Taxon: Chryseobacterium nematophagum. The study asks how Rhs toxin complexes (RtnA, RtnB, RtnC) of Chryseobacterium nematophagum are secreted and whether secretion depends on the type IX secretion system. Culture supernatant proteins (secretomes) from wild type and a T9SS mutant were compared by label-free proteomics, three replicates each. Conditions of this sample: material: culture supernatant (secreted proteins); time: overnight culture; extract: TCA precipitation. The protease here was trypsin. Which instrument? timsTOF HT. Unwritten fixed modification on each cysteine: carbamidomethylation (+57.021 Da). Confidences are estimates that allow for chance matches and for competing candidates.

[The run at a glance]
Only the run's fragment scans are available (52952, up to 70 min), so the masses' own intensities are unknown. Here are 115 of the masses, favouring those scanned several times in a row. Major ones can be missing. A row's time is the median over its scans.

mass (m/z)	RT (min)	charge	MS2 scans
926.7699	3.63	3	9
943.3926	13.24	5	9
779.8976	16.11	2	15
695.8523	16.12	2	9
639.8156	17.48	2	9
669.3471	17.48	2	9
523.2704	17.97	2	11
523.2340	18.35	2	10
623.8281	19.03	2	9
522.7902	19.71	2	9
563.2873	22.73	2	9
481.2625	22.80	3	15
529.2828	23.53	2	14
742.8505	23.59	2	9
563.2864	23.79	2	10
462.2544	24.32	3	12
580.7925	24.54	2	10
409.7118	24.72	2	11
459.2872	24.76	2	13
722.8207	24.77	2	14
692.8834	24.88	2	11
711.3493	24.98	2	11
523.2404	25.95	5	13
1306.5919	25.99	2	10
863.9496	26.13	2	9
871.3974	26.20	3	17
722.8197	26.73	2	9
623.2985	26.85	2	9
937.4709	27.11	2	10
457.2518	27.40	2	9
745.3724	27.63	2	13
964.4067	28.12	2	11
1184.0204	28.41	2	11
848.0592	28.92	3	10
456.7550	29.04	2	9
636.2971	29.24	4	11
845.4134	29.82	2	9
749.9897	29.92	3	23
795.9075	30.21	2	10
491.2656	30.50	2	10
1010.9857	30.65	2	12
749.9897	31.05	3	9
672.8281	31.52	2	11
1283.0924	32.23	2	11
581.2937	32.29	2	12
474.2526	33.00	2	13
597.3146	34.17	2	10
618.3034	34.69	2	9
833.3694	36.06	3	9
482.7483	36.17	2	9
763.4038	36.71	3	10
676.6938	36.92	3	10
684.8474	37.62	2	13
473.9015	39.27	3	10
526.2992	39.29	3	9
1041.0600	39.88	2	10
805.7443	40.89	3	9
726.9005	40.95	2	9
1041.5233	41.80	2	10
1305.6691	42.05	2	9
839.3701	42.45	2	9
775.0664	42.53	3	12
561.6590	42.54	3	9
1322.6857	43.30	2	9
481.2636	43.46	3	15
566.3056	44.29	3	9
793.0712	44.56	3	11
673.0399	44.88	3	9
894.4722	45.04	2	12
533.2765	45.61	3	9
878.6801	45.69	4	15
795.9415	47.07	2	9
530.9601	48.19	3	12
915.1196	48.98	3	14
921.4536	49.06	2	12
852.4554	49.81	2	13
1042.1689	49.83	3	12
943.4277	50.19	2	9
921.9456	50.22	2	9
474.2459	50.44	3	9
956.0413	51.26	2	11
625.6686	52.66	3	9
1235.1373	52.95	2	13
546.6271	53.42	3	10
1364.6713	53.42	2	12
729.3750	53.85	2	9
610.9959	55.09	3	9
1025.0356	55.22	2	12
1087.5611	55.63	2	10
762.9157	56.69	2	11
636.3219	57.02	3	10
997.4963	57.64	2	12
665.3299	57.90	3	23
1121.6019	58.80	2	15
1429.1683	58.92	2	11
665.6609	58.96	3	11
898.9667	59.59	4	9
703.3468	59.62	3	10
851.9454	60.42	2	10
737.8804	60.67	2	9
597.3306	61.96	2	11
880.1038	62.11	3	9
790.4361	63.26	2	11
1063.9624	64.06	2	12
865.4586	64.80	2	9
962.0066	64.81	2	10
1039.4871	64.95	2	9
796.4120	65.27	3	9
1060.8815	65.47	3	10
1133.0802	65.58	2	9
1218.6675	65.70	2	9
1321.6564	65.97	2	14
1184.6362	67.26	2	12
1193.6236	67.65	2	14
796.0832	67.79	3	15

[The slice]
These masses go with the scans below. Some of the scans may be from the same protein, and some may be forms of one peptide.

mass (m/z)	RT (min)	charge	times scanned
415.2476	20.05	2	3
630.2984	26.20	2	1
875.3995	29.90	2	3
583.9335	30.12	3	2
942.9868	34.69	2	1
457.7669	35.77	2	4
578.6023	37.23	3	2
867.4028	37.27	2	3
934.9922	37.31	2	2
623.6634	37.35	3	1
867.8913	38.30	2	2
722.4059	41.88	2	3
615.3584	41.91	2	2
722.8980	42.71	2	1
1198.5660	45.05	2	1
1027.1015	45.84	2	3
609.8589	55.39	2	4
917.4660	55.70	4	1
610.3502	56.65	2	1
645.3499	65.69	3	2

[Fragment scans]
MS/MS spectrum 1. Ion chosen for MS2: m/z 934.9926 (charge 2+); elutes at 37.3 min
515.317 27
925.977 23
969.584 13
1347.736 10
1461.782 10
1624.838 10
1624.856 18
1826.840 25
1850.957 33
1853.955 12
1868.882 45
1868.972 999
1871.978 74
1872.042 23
Putative IDs: {"MLYNSQYANRLPIGTK": "90%"}
Peak labels:
y5: 515.32
precursor-H2O++: 925.98
y9: 969.58
y12: 1347.74
y13: 1461.78
y14: 1624.84
precursor: 1868.97

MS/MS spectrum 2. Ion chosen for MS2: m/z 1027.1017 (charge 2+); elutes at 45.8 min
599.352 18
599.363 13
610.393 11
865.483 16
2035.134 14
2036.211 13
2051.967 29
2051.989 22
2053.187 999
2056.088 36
Putative IDs: {"LPIGTKDVLQNFKPDVIR": "60%"}
Peak labels:
y5: 599.35
b6: 610.39
y15++: 865.48
precursor: 2053.19

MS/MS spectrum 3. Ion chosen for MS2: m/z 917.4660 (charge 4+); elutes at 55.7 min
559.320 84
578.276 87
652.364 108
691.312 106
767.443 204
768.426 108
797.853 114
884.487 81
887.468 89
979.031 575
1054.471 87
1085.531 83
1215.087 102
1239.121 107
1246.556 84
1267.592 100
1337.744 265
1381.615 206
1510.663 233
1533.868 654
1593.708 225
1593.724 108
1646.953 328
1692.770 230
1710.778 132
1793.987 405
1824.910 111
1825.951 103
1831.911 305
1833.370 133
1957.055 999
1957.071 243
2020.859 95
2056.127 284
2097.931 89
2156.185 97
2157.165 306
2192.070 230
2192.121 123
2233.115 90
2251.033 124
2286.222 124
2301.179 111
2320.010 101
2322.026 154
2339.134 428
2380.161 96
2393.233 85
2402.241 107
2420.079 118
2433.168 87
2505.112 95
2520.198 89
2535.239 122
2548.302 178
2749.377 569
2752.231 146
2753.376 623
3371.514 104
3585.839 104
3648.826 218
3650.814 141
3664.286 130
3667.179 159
Putative IDs: {"FGQHLNAYTSFDETVYM(ox)LPVPLDKPGNLDAGLK": "90%"}
Peak labels:
b12++: 691.31
y15++: 767.44
b14-NH3++: 797.85
y9: 884.49
y18++: 979.03
y13: 1337.74
b12: 1381.62
b13: 1510.66
y15: 1533.87
b14-H2O: 1593.71
y16: 1646.95
b15-H2O: 1692.77
b15: 1710.78
y17: 1793.99
y18: 1957.06
b17: 2020.86
y19: 2056.13
y20: 2157.17
y21: 2286.22
y23: 2548.30

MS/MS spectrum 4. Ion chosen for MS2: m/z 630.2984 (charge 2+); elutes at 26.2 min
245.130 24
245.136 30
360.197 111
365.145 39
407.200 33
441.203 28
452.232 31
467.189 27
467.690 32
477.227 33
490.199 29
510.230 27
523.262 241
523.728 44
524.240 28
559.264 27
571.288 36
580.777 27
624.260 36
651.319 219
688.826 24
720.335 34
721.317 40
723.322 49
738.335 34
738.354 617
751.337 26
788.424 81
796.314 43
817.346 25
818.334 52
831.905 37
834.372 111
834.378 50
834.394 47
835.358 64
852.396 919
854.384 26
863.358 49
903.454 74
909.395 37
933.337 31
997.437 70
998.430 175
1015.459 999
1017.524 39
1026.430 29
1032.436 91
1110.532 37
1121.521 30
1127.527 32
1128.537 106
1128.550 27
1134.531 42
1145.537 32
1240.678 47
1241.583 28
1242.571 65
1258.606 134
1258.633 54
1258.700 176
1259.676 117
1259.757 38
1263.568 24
Against scan 1, the neutral mass is about 609.39 Da lighter. Shifted by that mass: that scan's y9 to 360.20 (y3 here), y12 to 738.35 (y6 here), y13 to 852.40 (y7 here), y14 to 1015.46 (y8 here).
Putative IDs: {"MLYNSQYANR": "99%"}
Peak labels:
b2: 245.13
y3: 360.20
YNS internal: 365.15
y4: 523.26
y5: 651.32
y6-H2O: 720.34
y6-NH3: 721.32
y6: 738.35
y7-H2O: 834.38
y7-NH3: 835.36
y7: 852.40
y8-H2O: 997.44
y8-NH3: 998.43
y8: 1015.46
y9-H2O: 1110.53
y9: 1128.54

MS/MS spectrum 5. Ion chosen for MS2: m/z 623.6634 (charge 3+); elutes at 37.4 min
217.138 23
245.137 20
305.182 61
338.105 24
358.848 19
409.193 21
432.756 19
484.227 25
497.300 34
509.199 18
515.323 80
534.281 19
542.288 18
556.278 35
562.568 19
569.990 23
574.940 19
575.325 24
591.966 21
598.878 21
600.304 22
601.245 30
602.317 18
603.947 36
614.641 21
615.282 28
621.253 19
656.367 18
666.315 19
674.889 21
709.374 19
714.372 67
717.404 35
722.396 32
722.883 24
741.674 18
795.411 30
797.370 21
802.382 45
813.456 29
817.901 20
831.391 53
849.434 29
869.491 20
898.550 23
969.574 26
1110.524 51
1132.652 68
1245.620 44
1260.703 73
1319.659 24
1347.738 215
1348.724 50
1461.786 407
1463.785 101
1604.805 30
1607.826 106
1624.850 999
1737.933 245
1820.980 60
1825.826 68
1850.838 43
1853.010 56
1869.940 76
Same neutral mass as scan 1, in a different charge state and at about the same time. Recurring here: that scan's y5, y12, y13 and y14.
Putative IDs: {"MLYNSQYANRLPIGTK": "99%"}
Peak labels:
a2: 217.14
y3: 305.18
y5: 515.32
y14+++: 542.29
y13-H2O++: 722.40
y13-NH3++: 722.88
y8: 898.55
y10: 1132.65
y11: 1260.70
y12: 1347.74
y13: 1461.79
b14-NH3: 1604.81
y14-NH3: 1607.83
y14: 1624.85
y15: 1737.93

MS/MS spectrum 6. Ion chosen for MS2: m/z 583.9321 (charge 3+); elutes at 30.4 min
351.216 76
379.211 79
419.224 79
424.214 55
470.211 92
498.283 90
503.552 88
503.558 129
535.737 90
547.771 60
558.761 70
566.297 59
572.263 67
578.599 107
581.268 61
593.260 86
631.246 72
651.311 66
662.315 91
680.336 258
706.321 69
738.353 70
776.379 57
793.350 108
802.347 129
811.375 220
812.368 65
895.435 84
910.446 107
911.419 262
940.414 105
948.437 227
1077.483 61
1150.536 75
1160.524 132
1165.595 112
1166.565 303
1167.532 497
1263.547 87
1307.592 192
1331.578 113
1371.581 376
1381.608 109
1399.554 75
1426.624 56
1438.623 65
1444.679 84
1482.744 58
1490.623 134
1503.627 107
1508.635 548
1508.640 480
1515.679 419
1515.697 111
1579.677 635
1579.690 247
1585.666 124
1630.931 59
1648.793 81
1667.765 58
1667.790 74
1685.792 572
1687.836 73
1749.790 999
Putative IDs: {"GLAHFM(ox)EHMNFNGTK": "99%"}
Peak labels:
a4: 351.22
b4: 379.21
y4: 419.22
b8++: 470.21
y12+++: 503.55
b9++: 535.74
y5: 566.30
y6-H2O: 662.32
y6: 680.34
b7-CH4SO: 738.35
b14-H2O++: 793.35
b7: 802.35
y7: 811.38
y8: 948.44
y9: 1077.48
y11-CH4SO: 1307.59
b11: 1331.58
y11: 1371.58
b12-CH4SO: 1381.61
b13-CH4SO: 1438.62
y12-H2O: 1490.62
y12: 1508.64
y13-CH4SO: 1515.68
y13: 1579.68
b14-H2O: 1585.67
precursor: 1749.79

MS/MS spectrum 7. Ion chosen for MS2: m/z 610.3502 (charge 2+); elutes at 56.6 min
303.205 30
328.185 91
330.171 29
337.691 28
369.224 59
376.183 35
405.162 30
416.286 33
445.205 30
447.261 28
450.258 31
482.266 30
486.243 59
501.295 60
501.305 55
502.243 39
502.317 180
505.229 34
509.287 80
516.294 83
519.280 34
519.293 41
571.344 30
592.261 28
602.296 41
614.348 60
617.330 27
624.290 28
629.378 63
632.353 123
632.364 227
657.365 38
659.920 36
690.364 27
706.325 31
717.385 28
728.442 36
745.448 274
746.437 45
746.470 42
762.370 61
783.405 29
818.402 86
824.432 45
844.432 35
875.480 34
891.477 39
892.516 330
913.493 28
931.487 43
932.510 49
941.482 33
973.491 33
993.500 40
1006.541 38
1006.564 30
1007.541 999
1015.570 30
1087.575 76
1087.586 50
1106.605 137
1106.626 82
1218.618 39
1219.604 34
Putative IDs: {"LVDFLQ(deam)SIGVK": "99%"}
Peak labels:
y3: 303.21
b3: 328.19
y4: 416.29
DFLQ(deam) internal: 505.23
y6-H2O: 614.35
y6: 632.36
b6: 717.39
y7: 745.45
y8-NH3: 875.48
y8: 892.52
y9: 1007.54
y10: 1106.61

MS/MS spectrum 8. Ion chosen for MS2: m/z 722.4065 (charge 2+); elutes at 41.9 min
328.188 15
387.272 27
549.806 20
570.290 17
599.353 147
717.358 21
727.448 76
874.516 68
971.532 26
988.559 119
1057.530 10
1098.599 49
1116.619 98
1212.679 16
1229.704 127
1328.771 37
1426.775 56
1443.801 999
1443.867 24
Putative IDs: {"DVLQNFKPDVIR": "99%"}
Peak labels:
b3: 328.19
y3: 387.27
y9-H2O++: 549.81
b5: 570.29
y5: 599.35
b6: 717.36
y6: 727.45
y7: 874.52
y8-NH3: 971.53
y8: 988.56
b9: 1057.53
y9-H2O: 1098.60
y9: 1116.62
y10-NH3: 1212.68
y10: 1229.70
y11: 1328.77
precursor: 1443.80

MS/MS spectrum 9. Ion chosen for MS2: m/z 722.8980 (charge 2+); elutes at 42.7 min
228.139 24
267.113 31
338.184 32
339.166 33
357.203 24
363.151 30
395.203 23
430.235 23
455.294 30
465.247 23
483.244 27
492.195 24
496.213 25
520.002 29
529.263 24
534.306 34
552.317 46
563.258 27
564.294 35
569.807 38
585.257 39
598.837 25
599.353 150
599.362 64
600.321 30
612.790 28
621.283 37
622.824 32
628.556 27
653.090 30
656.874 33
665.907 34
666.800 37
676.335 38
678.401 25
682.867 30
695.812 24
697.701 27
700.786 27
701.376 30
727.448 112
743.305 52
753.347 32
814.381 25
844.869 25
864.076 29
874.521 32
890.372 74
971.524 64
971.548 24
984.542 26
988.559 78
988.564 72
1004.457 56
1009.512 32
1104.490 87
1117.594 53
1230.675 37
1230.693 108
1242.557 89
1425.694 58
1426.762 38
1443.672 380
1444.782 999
Against scan 8, the neutral mass is about 0.98 Da heavier. Recurring here: scan 8's y5, y6, y7 and y8. Moved by the same mass: scan 8's y9 to 1117.59, y10 to 1230.68.
Putative IDs: {"DVLQ(deam)NFKPDVIR": "90%"}
Peak labels:
y5: 599.35
y11-NH3++: 656.87
y6: 727.45
y7: 874.52
y8-NH3: 971.52
y8: 988.56
y9: 1117.59
y10: 1230.68
precursor: 1444.78

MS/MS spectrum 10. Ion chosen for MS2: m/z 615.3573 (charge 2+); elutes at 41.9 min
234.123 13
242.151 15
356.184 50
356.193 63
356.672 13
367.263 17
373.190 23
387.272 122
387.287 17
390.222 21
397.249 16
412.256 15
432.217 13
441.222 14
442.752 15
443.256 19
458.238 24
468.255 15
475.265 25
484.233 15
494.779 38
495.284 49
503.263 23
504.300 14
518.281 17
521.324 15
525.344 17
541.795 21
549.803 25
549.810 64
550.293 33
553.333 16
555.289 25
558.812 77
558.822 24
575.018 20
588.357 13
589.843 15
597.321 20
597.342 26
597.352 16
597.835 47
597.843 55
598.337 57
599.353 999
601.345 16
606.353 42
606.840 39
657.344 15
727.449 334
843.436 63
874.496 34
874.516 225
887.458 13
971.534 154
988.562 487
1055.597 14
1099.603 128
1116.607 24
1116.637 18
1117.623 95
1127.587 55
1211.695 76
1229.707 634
Relative to scan 8, this peptide measures about 214.10 Da lighter. Shared peaks include scan 8's y3, y5, y6, y7, y8 and y9. Moved by the same mass: scan 8's b5 to 356.19 (b3 here), b6 to 503.26 (b4 here), b9 to 843.44 (b7 here).
Putative IDs: {"LQNFKPDVIR": "99%"}
Peak labels:
b2: 242.15
b3: 356.19
y3: 387.27
a4: 475.27
y8++: 494.78
b4: 503.26
y9-H2O++: 549.80
y9-NH3++: 550.29
y9++: 558.81
y5: 599.35
precursor-H2O++: 606.35
precursor-NH3++: 606.84
y6: 727.45
b7: 843.44
y7: 874.52
y8-NH3: 971.53
y8: 988.56
b9: 1055.60
y9-NH3: 1099.60
y9: 1116.61
precursor: 1229.71

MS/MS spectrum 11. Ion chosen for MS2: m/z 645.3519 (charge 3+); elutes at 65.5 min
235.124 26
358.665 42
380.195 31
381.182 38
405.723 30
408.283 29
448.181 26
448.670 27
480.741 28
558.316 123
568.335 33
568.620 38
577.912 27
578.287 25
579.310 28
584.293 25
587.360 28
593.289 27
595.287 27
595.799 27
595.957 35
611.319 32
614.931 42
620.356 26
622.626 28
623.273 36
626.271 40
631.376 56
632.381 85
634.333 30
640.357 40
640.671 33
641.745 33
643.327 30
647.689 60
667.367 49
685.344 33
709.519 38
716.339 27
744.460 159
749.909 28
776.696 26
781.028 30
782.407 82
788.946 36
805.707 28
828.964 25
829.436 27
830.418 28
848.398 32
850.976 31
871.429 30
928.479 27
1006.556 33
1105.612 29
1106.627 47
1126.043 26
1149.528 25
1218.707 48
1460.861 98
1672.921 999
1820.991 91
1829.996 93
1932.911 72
Putative IDs: {"NFPDNKLVDFLQSIGVK": "90%"}
Peak labels:
b6++: 358.67
y15+++: 558.32
b10++: 595.80
y6: 631.38
b11-H2O++: 643.33
b6: 716.34
y7: 744.46
b7: 829.44
b8: 928.48
y9: 1006.56
y10: 1105.61
y11: 1218.71
y13: 1460.86
y15: 1672.92

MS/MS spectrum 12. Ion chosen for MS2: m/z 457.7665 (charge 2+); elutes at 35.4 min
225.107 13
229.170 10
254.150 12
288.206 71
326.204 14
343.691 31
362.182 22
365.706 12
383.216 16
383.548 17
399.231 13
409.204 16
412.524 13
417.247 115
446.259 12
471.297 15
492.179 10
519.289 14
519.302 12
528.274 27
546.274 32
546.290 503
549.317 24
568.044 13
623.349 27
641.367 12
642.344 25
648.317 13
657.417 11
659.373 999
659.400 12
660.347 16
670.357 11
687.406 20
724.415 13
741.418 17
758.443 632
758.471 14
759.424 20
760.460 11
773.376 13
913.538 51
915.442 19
Putative IDs: {"GVVLEELR": "90%"}
Peak labels:
y2: 288.21
y3: 417.25
y4-H2O: 528.27
y4: 546.29
y5-H2O: 641.37
y5-NH3: 642.34
y5: 659.37
y6-NH3: 741.42
y6: 758.44

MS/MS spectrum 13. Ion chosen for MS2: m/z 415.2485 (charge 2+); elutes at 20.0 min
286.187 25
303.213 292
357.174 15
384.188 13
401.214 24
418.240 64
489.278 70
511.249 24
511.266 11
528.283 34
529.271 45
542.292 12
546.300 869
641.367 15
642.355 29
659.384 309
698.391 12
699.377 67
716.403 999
Putative IDs: {"LGLGADKR": "99%"}
Peak labels:
y2-NH3: 286.19
y2: 303.21
LGAD internal: 357.17
y3-NH3: 401.21
y3: 418.24
y4: 489.28
y5-NH3: 529.27
y5: 546.30
y6-H2O: 641.37
y6-NH3: 642.36
y6: 659.38
y7-H2O: 698.39
y7-NH3: 699.38
y7: 716.40

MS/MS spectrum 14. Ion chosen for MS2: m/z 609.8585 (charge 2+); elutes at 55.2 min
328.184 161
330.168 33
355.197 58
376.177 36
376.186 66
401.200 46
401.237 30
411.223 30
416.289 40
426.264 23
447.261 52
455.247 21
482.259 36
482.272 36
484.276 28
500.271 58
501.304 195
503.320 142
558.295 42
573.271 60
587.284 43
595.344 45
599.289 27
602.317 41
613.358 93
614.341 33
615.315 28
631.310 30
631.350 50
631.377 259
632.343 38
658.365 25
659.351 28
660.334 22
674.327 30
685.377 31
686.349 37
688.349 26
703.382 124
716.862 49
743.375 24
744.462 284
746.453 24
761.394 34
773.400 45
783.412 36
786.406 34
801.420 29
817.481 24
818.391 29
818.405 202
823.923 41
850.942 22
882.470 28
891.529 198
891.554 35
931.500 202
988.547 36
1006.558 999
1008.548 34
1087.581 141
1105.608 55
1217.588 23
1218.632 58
Compared with scan 7, this peptide measures about 0.98 Da lighter. The peaks in common include that scan's b3 and y4. Shifted by that mass: that scan's y6 to 631.38, y7 to 744.46, y8 to 891.53, y9 to 1006.56.
Putative IDs: {"LVDFLQSIGVK": "99%"}
Peak labels:
b3: 328.18
DFL internal: 376.19
y4: 416.29
y5: 503.32
y6: 631.38
y7: 744.46
b7-NH3: 786.41
y8: 891.53
y9-H2O: 988.55
y9: 1006.56

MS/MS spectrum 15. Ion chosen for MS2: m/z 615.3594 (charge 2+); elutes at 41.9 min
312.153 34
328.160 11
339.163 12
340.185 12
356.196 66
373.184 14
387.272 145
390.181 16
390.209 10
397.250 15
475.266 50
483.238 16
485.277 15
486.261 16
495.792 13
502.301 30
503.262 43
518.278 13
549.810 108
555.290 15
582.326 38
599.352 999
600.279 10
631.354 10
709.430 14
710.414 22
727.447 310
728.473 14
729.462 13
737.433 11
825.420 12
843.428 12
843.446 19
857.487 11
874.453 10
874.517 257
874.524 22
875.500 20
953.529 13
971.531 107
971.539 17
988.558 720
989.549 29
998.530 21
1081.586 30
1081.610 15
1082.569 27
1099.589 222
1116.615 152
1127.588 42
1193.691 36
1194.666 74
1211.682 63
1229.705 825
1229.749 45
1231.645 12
Same precursor as scan 10 and at about the same time. Shared peaks include that scan's b4, b7, y3, y5, y6, y7, y8 and y9.
Putative IDs: {"LQNFKPDVIR": "99%"}
Peak labels:
PDV internal: 312.15
b3-NH3: 339.16
b3: 356.20
y3: 387.27
a4: 475.27
y4-NH3: 485.28
y4: 502.30
b4: 503.26
y9-H2O++: 549.81
y5-NH3: 582.33
y5: 599.35
b5: 631.35
y6-H2O: 709.43
y6-NH3: 710.41
y6: 727.45
b7-H2O: 825.42
b7: 843.43
y7-NH3: 857.49
y7: 874.52
y8-NH3: 971.53
y8: 988.56
y9-NH3: 1099.59
y9: 1116.62
precursor: 1229.71

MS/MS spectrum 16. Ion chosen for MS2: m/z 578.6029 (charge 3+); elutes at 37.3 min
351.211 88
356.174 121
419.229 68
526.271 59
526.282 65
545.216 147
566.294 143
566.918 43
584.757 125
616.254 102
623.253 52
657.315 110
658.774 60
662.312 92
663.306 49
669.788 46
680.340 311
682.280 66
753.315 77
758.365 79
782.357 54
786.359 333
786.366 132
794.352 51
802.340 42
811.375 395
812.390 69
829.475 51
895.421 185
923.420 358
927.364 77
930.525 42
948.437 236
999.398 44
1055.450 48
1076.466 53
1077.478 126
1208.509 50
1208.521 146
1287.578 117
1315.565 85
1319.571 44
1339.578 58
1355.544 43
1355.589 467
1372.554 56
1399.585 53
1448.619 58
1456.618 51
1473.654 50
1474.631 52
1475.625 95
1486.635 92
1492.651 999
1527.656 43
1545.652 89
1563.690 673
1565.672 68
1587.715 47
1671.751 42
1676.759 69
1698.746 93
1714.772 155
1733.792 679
Compared with scan 6, the neutral mass is about 15.99 Da lighter. The peaks in common include that scan's y4, y5, y6, y7, y8 and y9. Shifted by that mass: scan 6's b7 to 786.36, b11 to 1315.57, y11 to 1355.59, y12 to 1492.65, y13 to 1563.69.
Putative IDs: {"GLAHFMEHMNFNGTK": "99%"}
Peak labels:
AHF internal: 356.17
y4: 419.23
b5: 526.28
HFME internal: 545.22
y5: 566.29
b10++: 584.76
b6: 657.32
y6-NH3: 663.31
y11-NH3++: 669.79
y6: 680.34
a7: 758.37
y13++: 782.36
b7: 786.36
b14++: 794.35
y7: 811.38
a8: 895.42
b8: 923.42
y8: 948.44
y9: 1077.48
y10: 1208.52
a11: 1287.58
b11: 1315.57
y11: 1355.59
y12-H2O: 1474.63
y12-NH3: 1475.63
b13: 1486.64
y12: 1492.65
y13-H2O: 1545.65
y13: 1563.69
b14: 1587.72
y14: 1676.76
precursor: 1733.79

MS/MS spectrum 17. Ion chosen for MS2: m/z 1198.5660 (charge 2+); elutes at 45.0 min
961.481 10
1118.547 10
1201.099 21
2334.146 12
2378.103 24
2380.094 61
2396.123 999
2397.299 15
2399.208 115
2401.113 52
Putative IDs: {"VMEDWAFNATLSDEQINKER": "60%"}
Peak labels:
y16++: 961.48
y9: 1118.55
precursor: 2396.12

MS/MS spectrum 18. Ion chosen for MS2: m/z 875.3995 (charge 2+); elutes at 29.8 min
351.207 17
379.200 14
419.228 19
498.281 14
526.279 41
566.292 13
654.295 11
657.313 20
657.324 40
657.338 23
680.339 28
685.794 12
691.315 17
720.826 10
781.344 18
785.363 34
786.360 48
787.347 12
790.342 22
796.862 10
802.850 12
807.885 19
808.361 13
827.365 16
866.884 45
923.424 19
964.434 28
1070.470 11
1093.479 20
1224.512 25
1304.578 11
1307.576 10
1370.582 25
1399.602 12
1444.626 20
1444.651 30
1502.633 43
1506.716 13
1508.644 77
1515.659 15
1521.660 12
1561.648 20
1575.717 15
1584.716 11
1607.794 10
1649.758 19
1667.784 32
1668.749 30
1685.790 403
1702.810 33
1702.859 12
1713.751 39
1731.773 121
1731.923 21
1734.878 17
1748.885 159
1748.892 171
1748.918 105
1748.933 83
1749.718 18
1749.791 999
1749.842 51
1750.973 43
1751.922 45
The same neutral mass as scan 6, in a different charge state. A modification may sit on another residue here, which would move the fragments between the two sites. Shared peaks include that scan's y4, y5, y6 and y12.
Putative IDs: {"GLAHFMEHM(ox)NFNGTK": "99%"}
Peak labels:
y4: 419.23
a5: 498.28
b5: 526.28
y5: 566.29
b6: 657.31
y6: 680.34
y13-H2O++: 781.34
b7: 786.36
y13++: 790.34
y7: 827.37
precursor-NH3++: 866.88
b8: 923.42
y8: 964.43
b9: 1070.47
y9: 1093.48
y10: 1224.51
y12-CH4SO: 1444.65
b13: 1502.63
y12: 1508.64
y13-H2O: 1561.65
precursor: 1749.79

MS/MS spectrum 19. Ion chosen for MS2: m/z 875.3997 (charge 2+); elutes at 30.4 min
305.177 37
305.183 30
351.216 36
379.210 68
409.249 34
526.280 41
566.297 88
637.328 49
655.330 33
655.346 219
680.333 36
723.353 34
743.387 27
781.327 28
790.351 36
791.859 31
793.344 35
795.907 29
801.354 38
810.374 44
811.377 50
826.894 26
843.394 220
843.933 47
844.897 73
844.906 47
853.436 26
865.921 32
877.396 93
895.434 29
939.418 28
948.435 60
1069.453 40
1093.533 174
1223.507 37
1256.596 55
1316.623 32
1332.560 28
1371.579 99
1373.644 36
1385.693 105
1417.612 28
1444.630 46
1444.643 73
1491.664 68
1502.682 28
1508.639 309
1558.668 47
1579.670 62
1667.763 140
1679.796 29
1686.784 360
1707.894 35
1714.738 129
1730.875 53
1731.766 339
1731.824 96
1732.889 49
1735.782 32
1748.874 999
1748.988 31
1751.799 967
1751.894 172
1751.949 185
Same precursor as scan 18. A modification may sit on another residue here, which would move the fragments between the two sites. Recurring here: scan 18's b5, y5, y6, y12 and y13++.
Putative IDs: {"GLAHFM(ox)EHMNFNGTK": "90%"}
Peak labels:
y3: 305.18
a4: 351.22
b4: 379.21
b5: 526.28
y5: 566.30
y6: 680.33
y13-H2O++: 781.33
y13++: 790.35
b14-H2O++: 793.34
y7: 811.38
precursor-CH4SO++: 843.39
b8: 939.42
y8: 948.44
y11: 1371.58
y12-CH4SO: 1444.64
y12: 1508.64
y13: 1579.67

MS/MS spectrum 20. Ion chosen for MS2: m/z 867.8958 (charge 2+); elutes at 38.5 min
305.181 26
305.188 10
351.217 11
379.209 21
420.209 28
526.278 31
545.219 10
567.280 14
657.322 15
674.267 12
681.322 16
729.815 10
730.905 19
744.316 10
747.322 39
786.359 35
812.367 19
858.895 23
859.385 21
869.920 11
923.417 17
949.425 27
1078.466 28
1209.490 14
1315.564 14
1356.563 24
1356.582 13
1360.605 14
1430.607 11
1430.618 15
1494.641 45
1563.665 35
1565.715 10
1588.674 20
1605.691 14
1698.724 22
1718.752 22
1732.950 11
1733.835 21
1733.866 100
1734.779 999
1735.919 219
Relative to scan 16, this peptide measures about 0.99 Da heavier. The peaks in common include scan 16's b5, b6, b7, b8 and b11. Moved by the same mass: that scan's b14 to 1588.67, y4 to 420.21, y5 to 567.28, y6 to 681.32, y7 to 812.37.
Putative IDs: {"GLAHFMEHMNFN(deam)GTK": "99%"}
Peak labels:
y3: 305.18
a4: 351.22
b4: 379.21
y4: 420.21
b5: 526.28
HFME internal: 545.22
y5: 567.28
b6: 657.32
y6: 681.32
b13++: 744.32
y12++: 747.32
b7: 786.36
y7: 812.37
precursor-H2O++: 858.90
precursor-NH3++: 859.39
b8: 923.42
y8: 949.43
y9: 1078.47
y10: 1209.49
b11: 1315.56
y11: 1356.56
b12: 1430.61
b14: 1588.67
precursor: 1734.78

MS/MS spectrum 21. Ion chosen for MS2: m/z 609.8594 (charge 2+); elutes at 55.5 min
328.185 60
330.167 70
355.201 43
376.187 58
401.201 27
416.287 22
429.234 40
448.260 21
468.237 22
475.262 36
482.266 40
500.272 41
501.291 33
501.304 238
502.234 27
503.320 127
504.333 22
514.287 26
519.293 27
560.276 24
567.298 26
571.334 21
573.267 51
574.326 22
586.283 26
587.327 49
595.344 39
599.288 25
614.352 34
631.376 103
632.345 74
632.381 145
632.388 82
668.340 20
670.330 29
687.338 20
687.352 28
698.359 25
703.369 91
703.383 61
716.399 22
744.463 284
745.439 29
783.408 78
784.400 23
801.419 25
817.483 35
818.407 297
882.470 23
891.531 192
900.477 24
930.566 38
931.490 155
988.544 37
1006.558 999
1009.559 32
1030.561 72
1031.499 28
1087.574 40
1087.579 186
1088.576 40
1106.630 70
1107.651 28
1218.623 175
The same precursor as scan 14 and at about the same time. Shared peaks include that scan's b3, y4, y5, y6, y7, y8 and y9.
Putative IDs: {"LVDFLQSIGVK": "99%"}
Peak labels:
b3: 328.19
DFL internal: 376.19
y4: 416.29
y5: 503.32
y6-NH3: 614.35
y6: 631.38
b6: 716.40
y7: 744.46
y8: 891.53
y9-H2O: 988.54
y9: 1006.56

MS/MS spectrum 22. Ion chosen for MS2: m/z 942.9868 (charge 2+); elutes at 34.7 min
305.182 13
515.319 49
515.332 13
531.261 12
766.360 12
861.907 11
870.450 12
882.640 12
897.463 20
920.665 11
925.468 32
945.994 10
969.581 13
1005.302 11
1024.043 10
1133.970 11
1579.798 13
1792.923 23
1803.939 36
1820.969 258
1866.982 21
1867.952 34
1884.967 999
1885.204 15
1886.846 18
Putative IDs: {"M(ox)LYNSQYANRLPIGTK": "60%"}
Peak labels:
y3: 305.18
y5: 515.32
y9: 969.58
precursor: 1884.97

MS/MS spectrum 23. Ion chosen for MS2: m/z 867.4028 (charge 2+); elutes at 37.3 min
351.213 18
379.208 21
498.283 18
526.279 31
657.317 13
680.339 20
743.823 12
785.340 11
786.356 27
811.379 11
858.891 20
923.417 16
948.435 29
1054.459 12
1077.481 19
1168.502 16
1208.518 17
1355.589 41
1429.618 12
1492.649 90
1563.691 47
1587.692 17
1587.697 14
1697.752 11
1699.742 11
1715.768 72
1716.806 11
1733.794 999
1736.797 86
Same neutral mass as scan 16, in a different charge state and at about the same time. The peaks in common include that scan's y6, y7, y8, y9, y10, y11, y12 and y13.
Putative IDs: {"GLAHFMEHMNFNGTK": "99%"}
Peak labels:
a4: 351.21
b4: 379.21
a5: 498.28
b5: 526.28
b6: 657.32
y6: 680.34
b13++: 743.82
b14-H2O++: 785.34
b7: 786.36
y7: 811.38
precursor-NH3++: 858.89
b8: 923.42
y8: 948.44
b9: 1054.46
y9: 1077.48
b10: 1168.50
y10: 1208.52
y11: 1355.59
b12: 1429.62
y12: 1492.65
y13: 1563.69
b14: 1587.69
precursor: 1733.79

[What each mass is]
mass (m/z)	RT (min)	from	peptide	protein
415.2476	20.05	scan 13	LGLGADKR	Insulinase family protein (A0A3M7L9I9)
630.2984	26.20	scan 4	MLYNSQYANR	Insulinase family protein (A0A3M7L9I9)
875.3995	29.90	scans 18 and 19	GLAHFMEHM(ox)NFNGTK	Insulinase family protein (A0A3M7L9I9)
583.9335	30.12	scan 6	GLAHFM(ox)EHMNFNGTK	Insulinase family protein (A0A3M7L9I9)
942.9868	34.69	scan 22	M(ox)LYNSQYANRLPIGTK (uncertain)	Insulinase family protein (A0A3M7L9I9), if the peptide is right
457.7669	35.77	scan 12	GVVLEELR	Insulinase family protein (A0A3M7L9I9)
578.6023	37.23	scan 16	GLAHFMEHMNFNGTK	Insulinase family protein (A0A3M7L9I9)
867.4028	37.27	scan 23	GLAHFMEHMNFNGTK	Insulinase family protein (A0A3M7L9I9)
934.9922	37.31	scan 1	MLYNSQYANRLPIGTK	Insulinase family protein (A0A3M7L9I9)
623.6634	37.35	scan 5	MLYNSQYANRLPIGTK	Insulinase family protein (A0A3M7L9I9)
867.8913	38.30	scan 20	GLAHFMEHMNFN(deam)GTK	Insulinase family protein (A0A3M7L9I9)
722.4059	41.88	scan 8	DVLQNFKPDVIR	Insulinase family protein (A0A3M7L9I9)
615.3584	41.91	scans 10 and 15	LQNFKPDVIR	Insulinase family protein (A0A3M7L9I9)
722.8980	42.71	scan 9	DVLQ(deam)NFKPDVIR	Insulinase family protein (A0A3M7L9I9)
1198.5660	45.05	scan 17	VMEDWAFNATLSDEQINKER (uncertain)	Insulinase family protein (A0A3M7L9I9), if the peptide is right
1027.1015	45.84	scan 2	LPIGTKDVLQNFKPDVIR (uncertain)	Insulinase family protein (A0A3M7L9I9), if the peptide is right
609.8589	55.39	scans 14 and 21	LVDFLQSIGVK	Insulinase family protein (A0A3M7L9I9)
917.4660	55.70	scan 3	FGQHLNAYTSFDETVYM(ox)LPVPLDKPGNLDAGLK	Insulinase family protein (A0A3M7L9I9)
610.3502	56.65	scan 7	LVDFLQ(deam)SIGVK	Insulinase family protein (A0A3M7L9I9)
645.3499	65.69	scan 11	NFPDNKLVDFLQSIGVK	Insulinase family protein (A0A3M7L9I9)

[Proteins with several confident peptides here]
- Scans 1, 3, 4, 5, 6, 7, 8, 9, 10, 11, 12, 13, 14, 15, 16, 18, 19, 20, 21 and 23: 10 peptides of Insulinase family protein (D1632_06190, A0A3M7L9I9). These scans cover residues 71-135, 156-171 and 180-207 of its 952 residues. Scans 2, 17 and 22 may belong here too.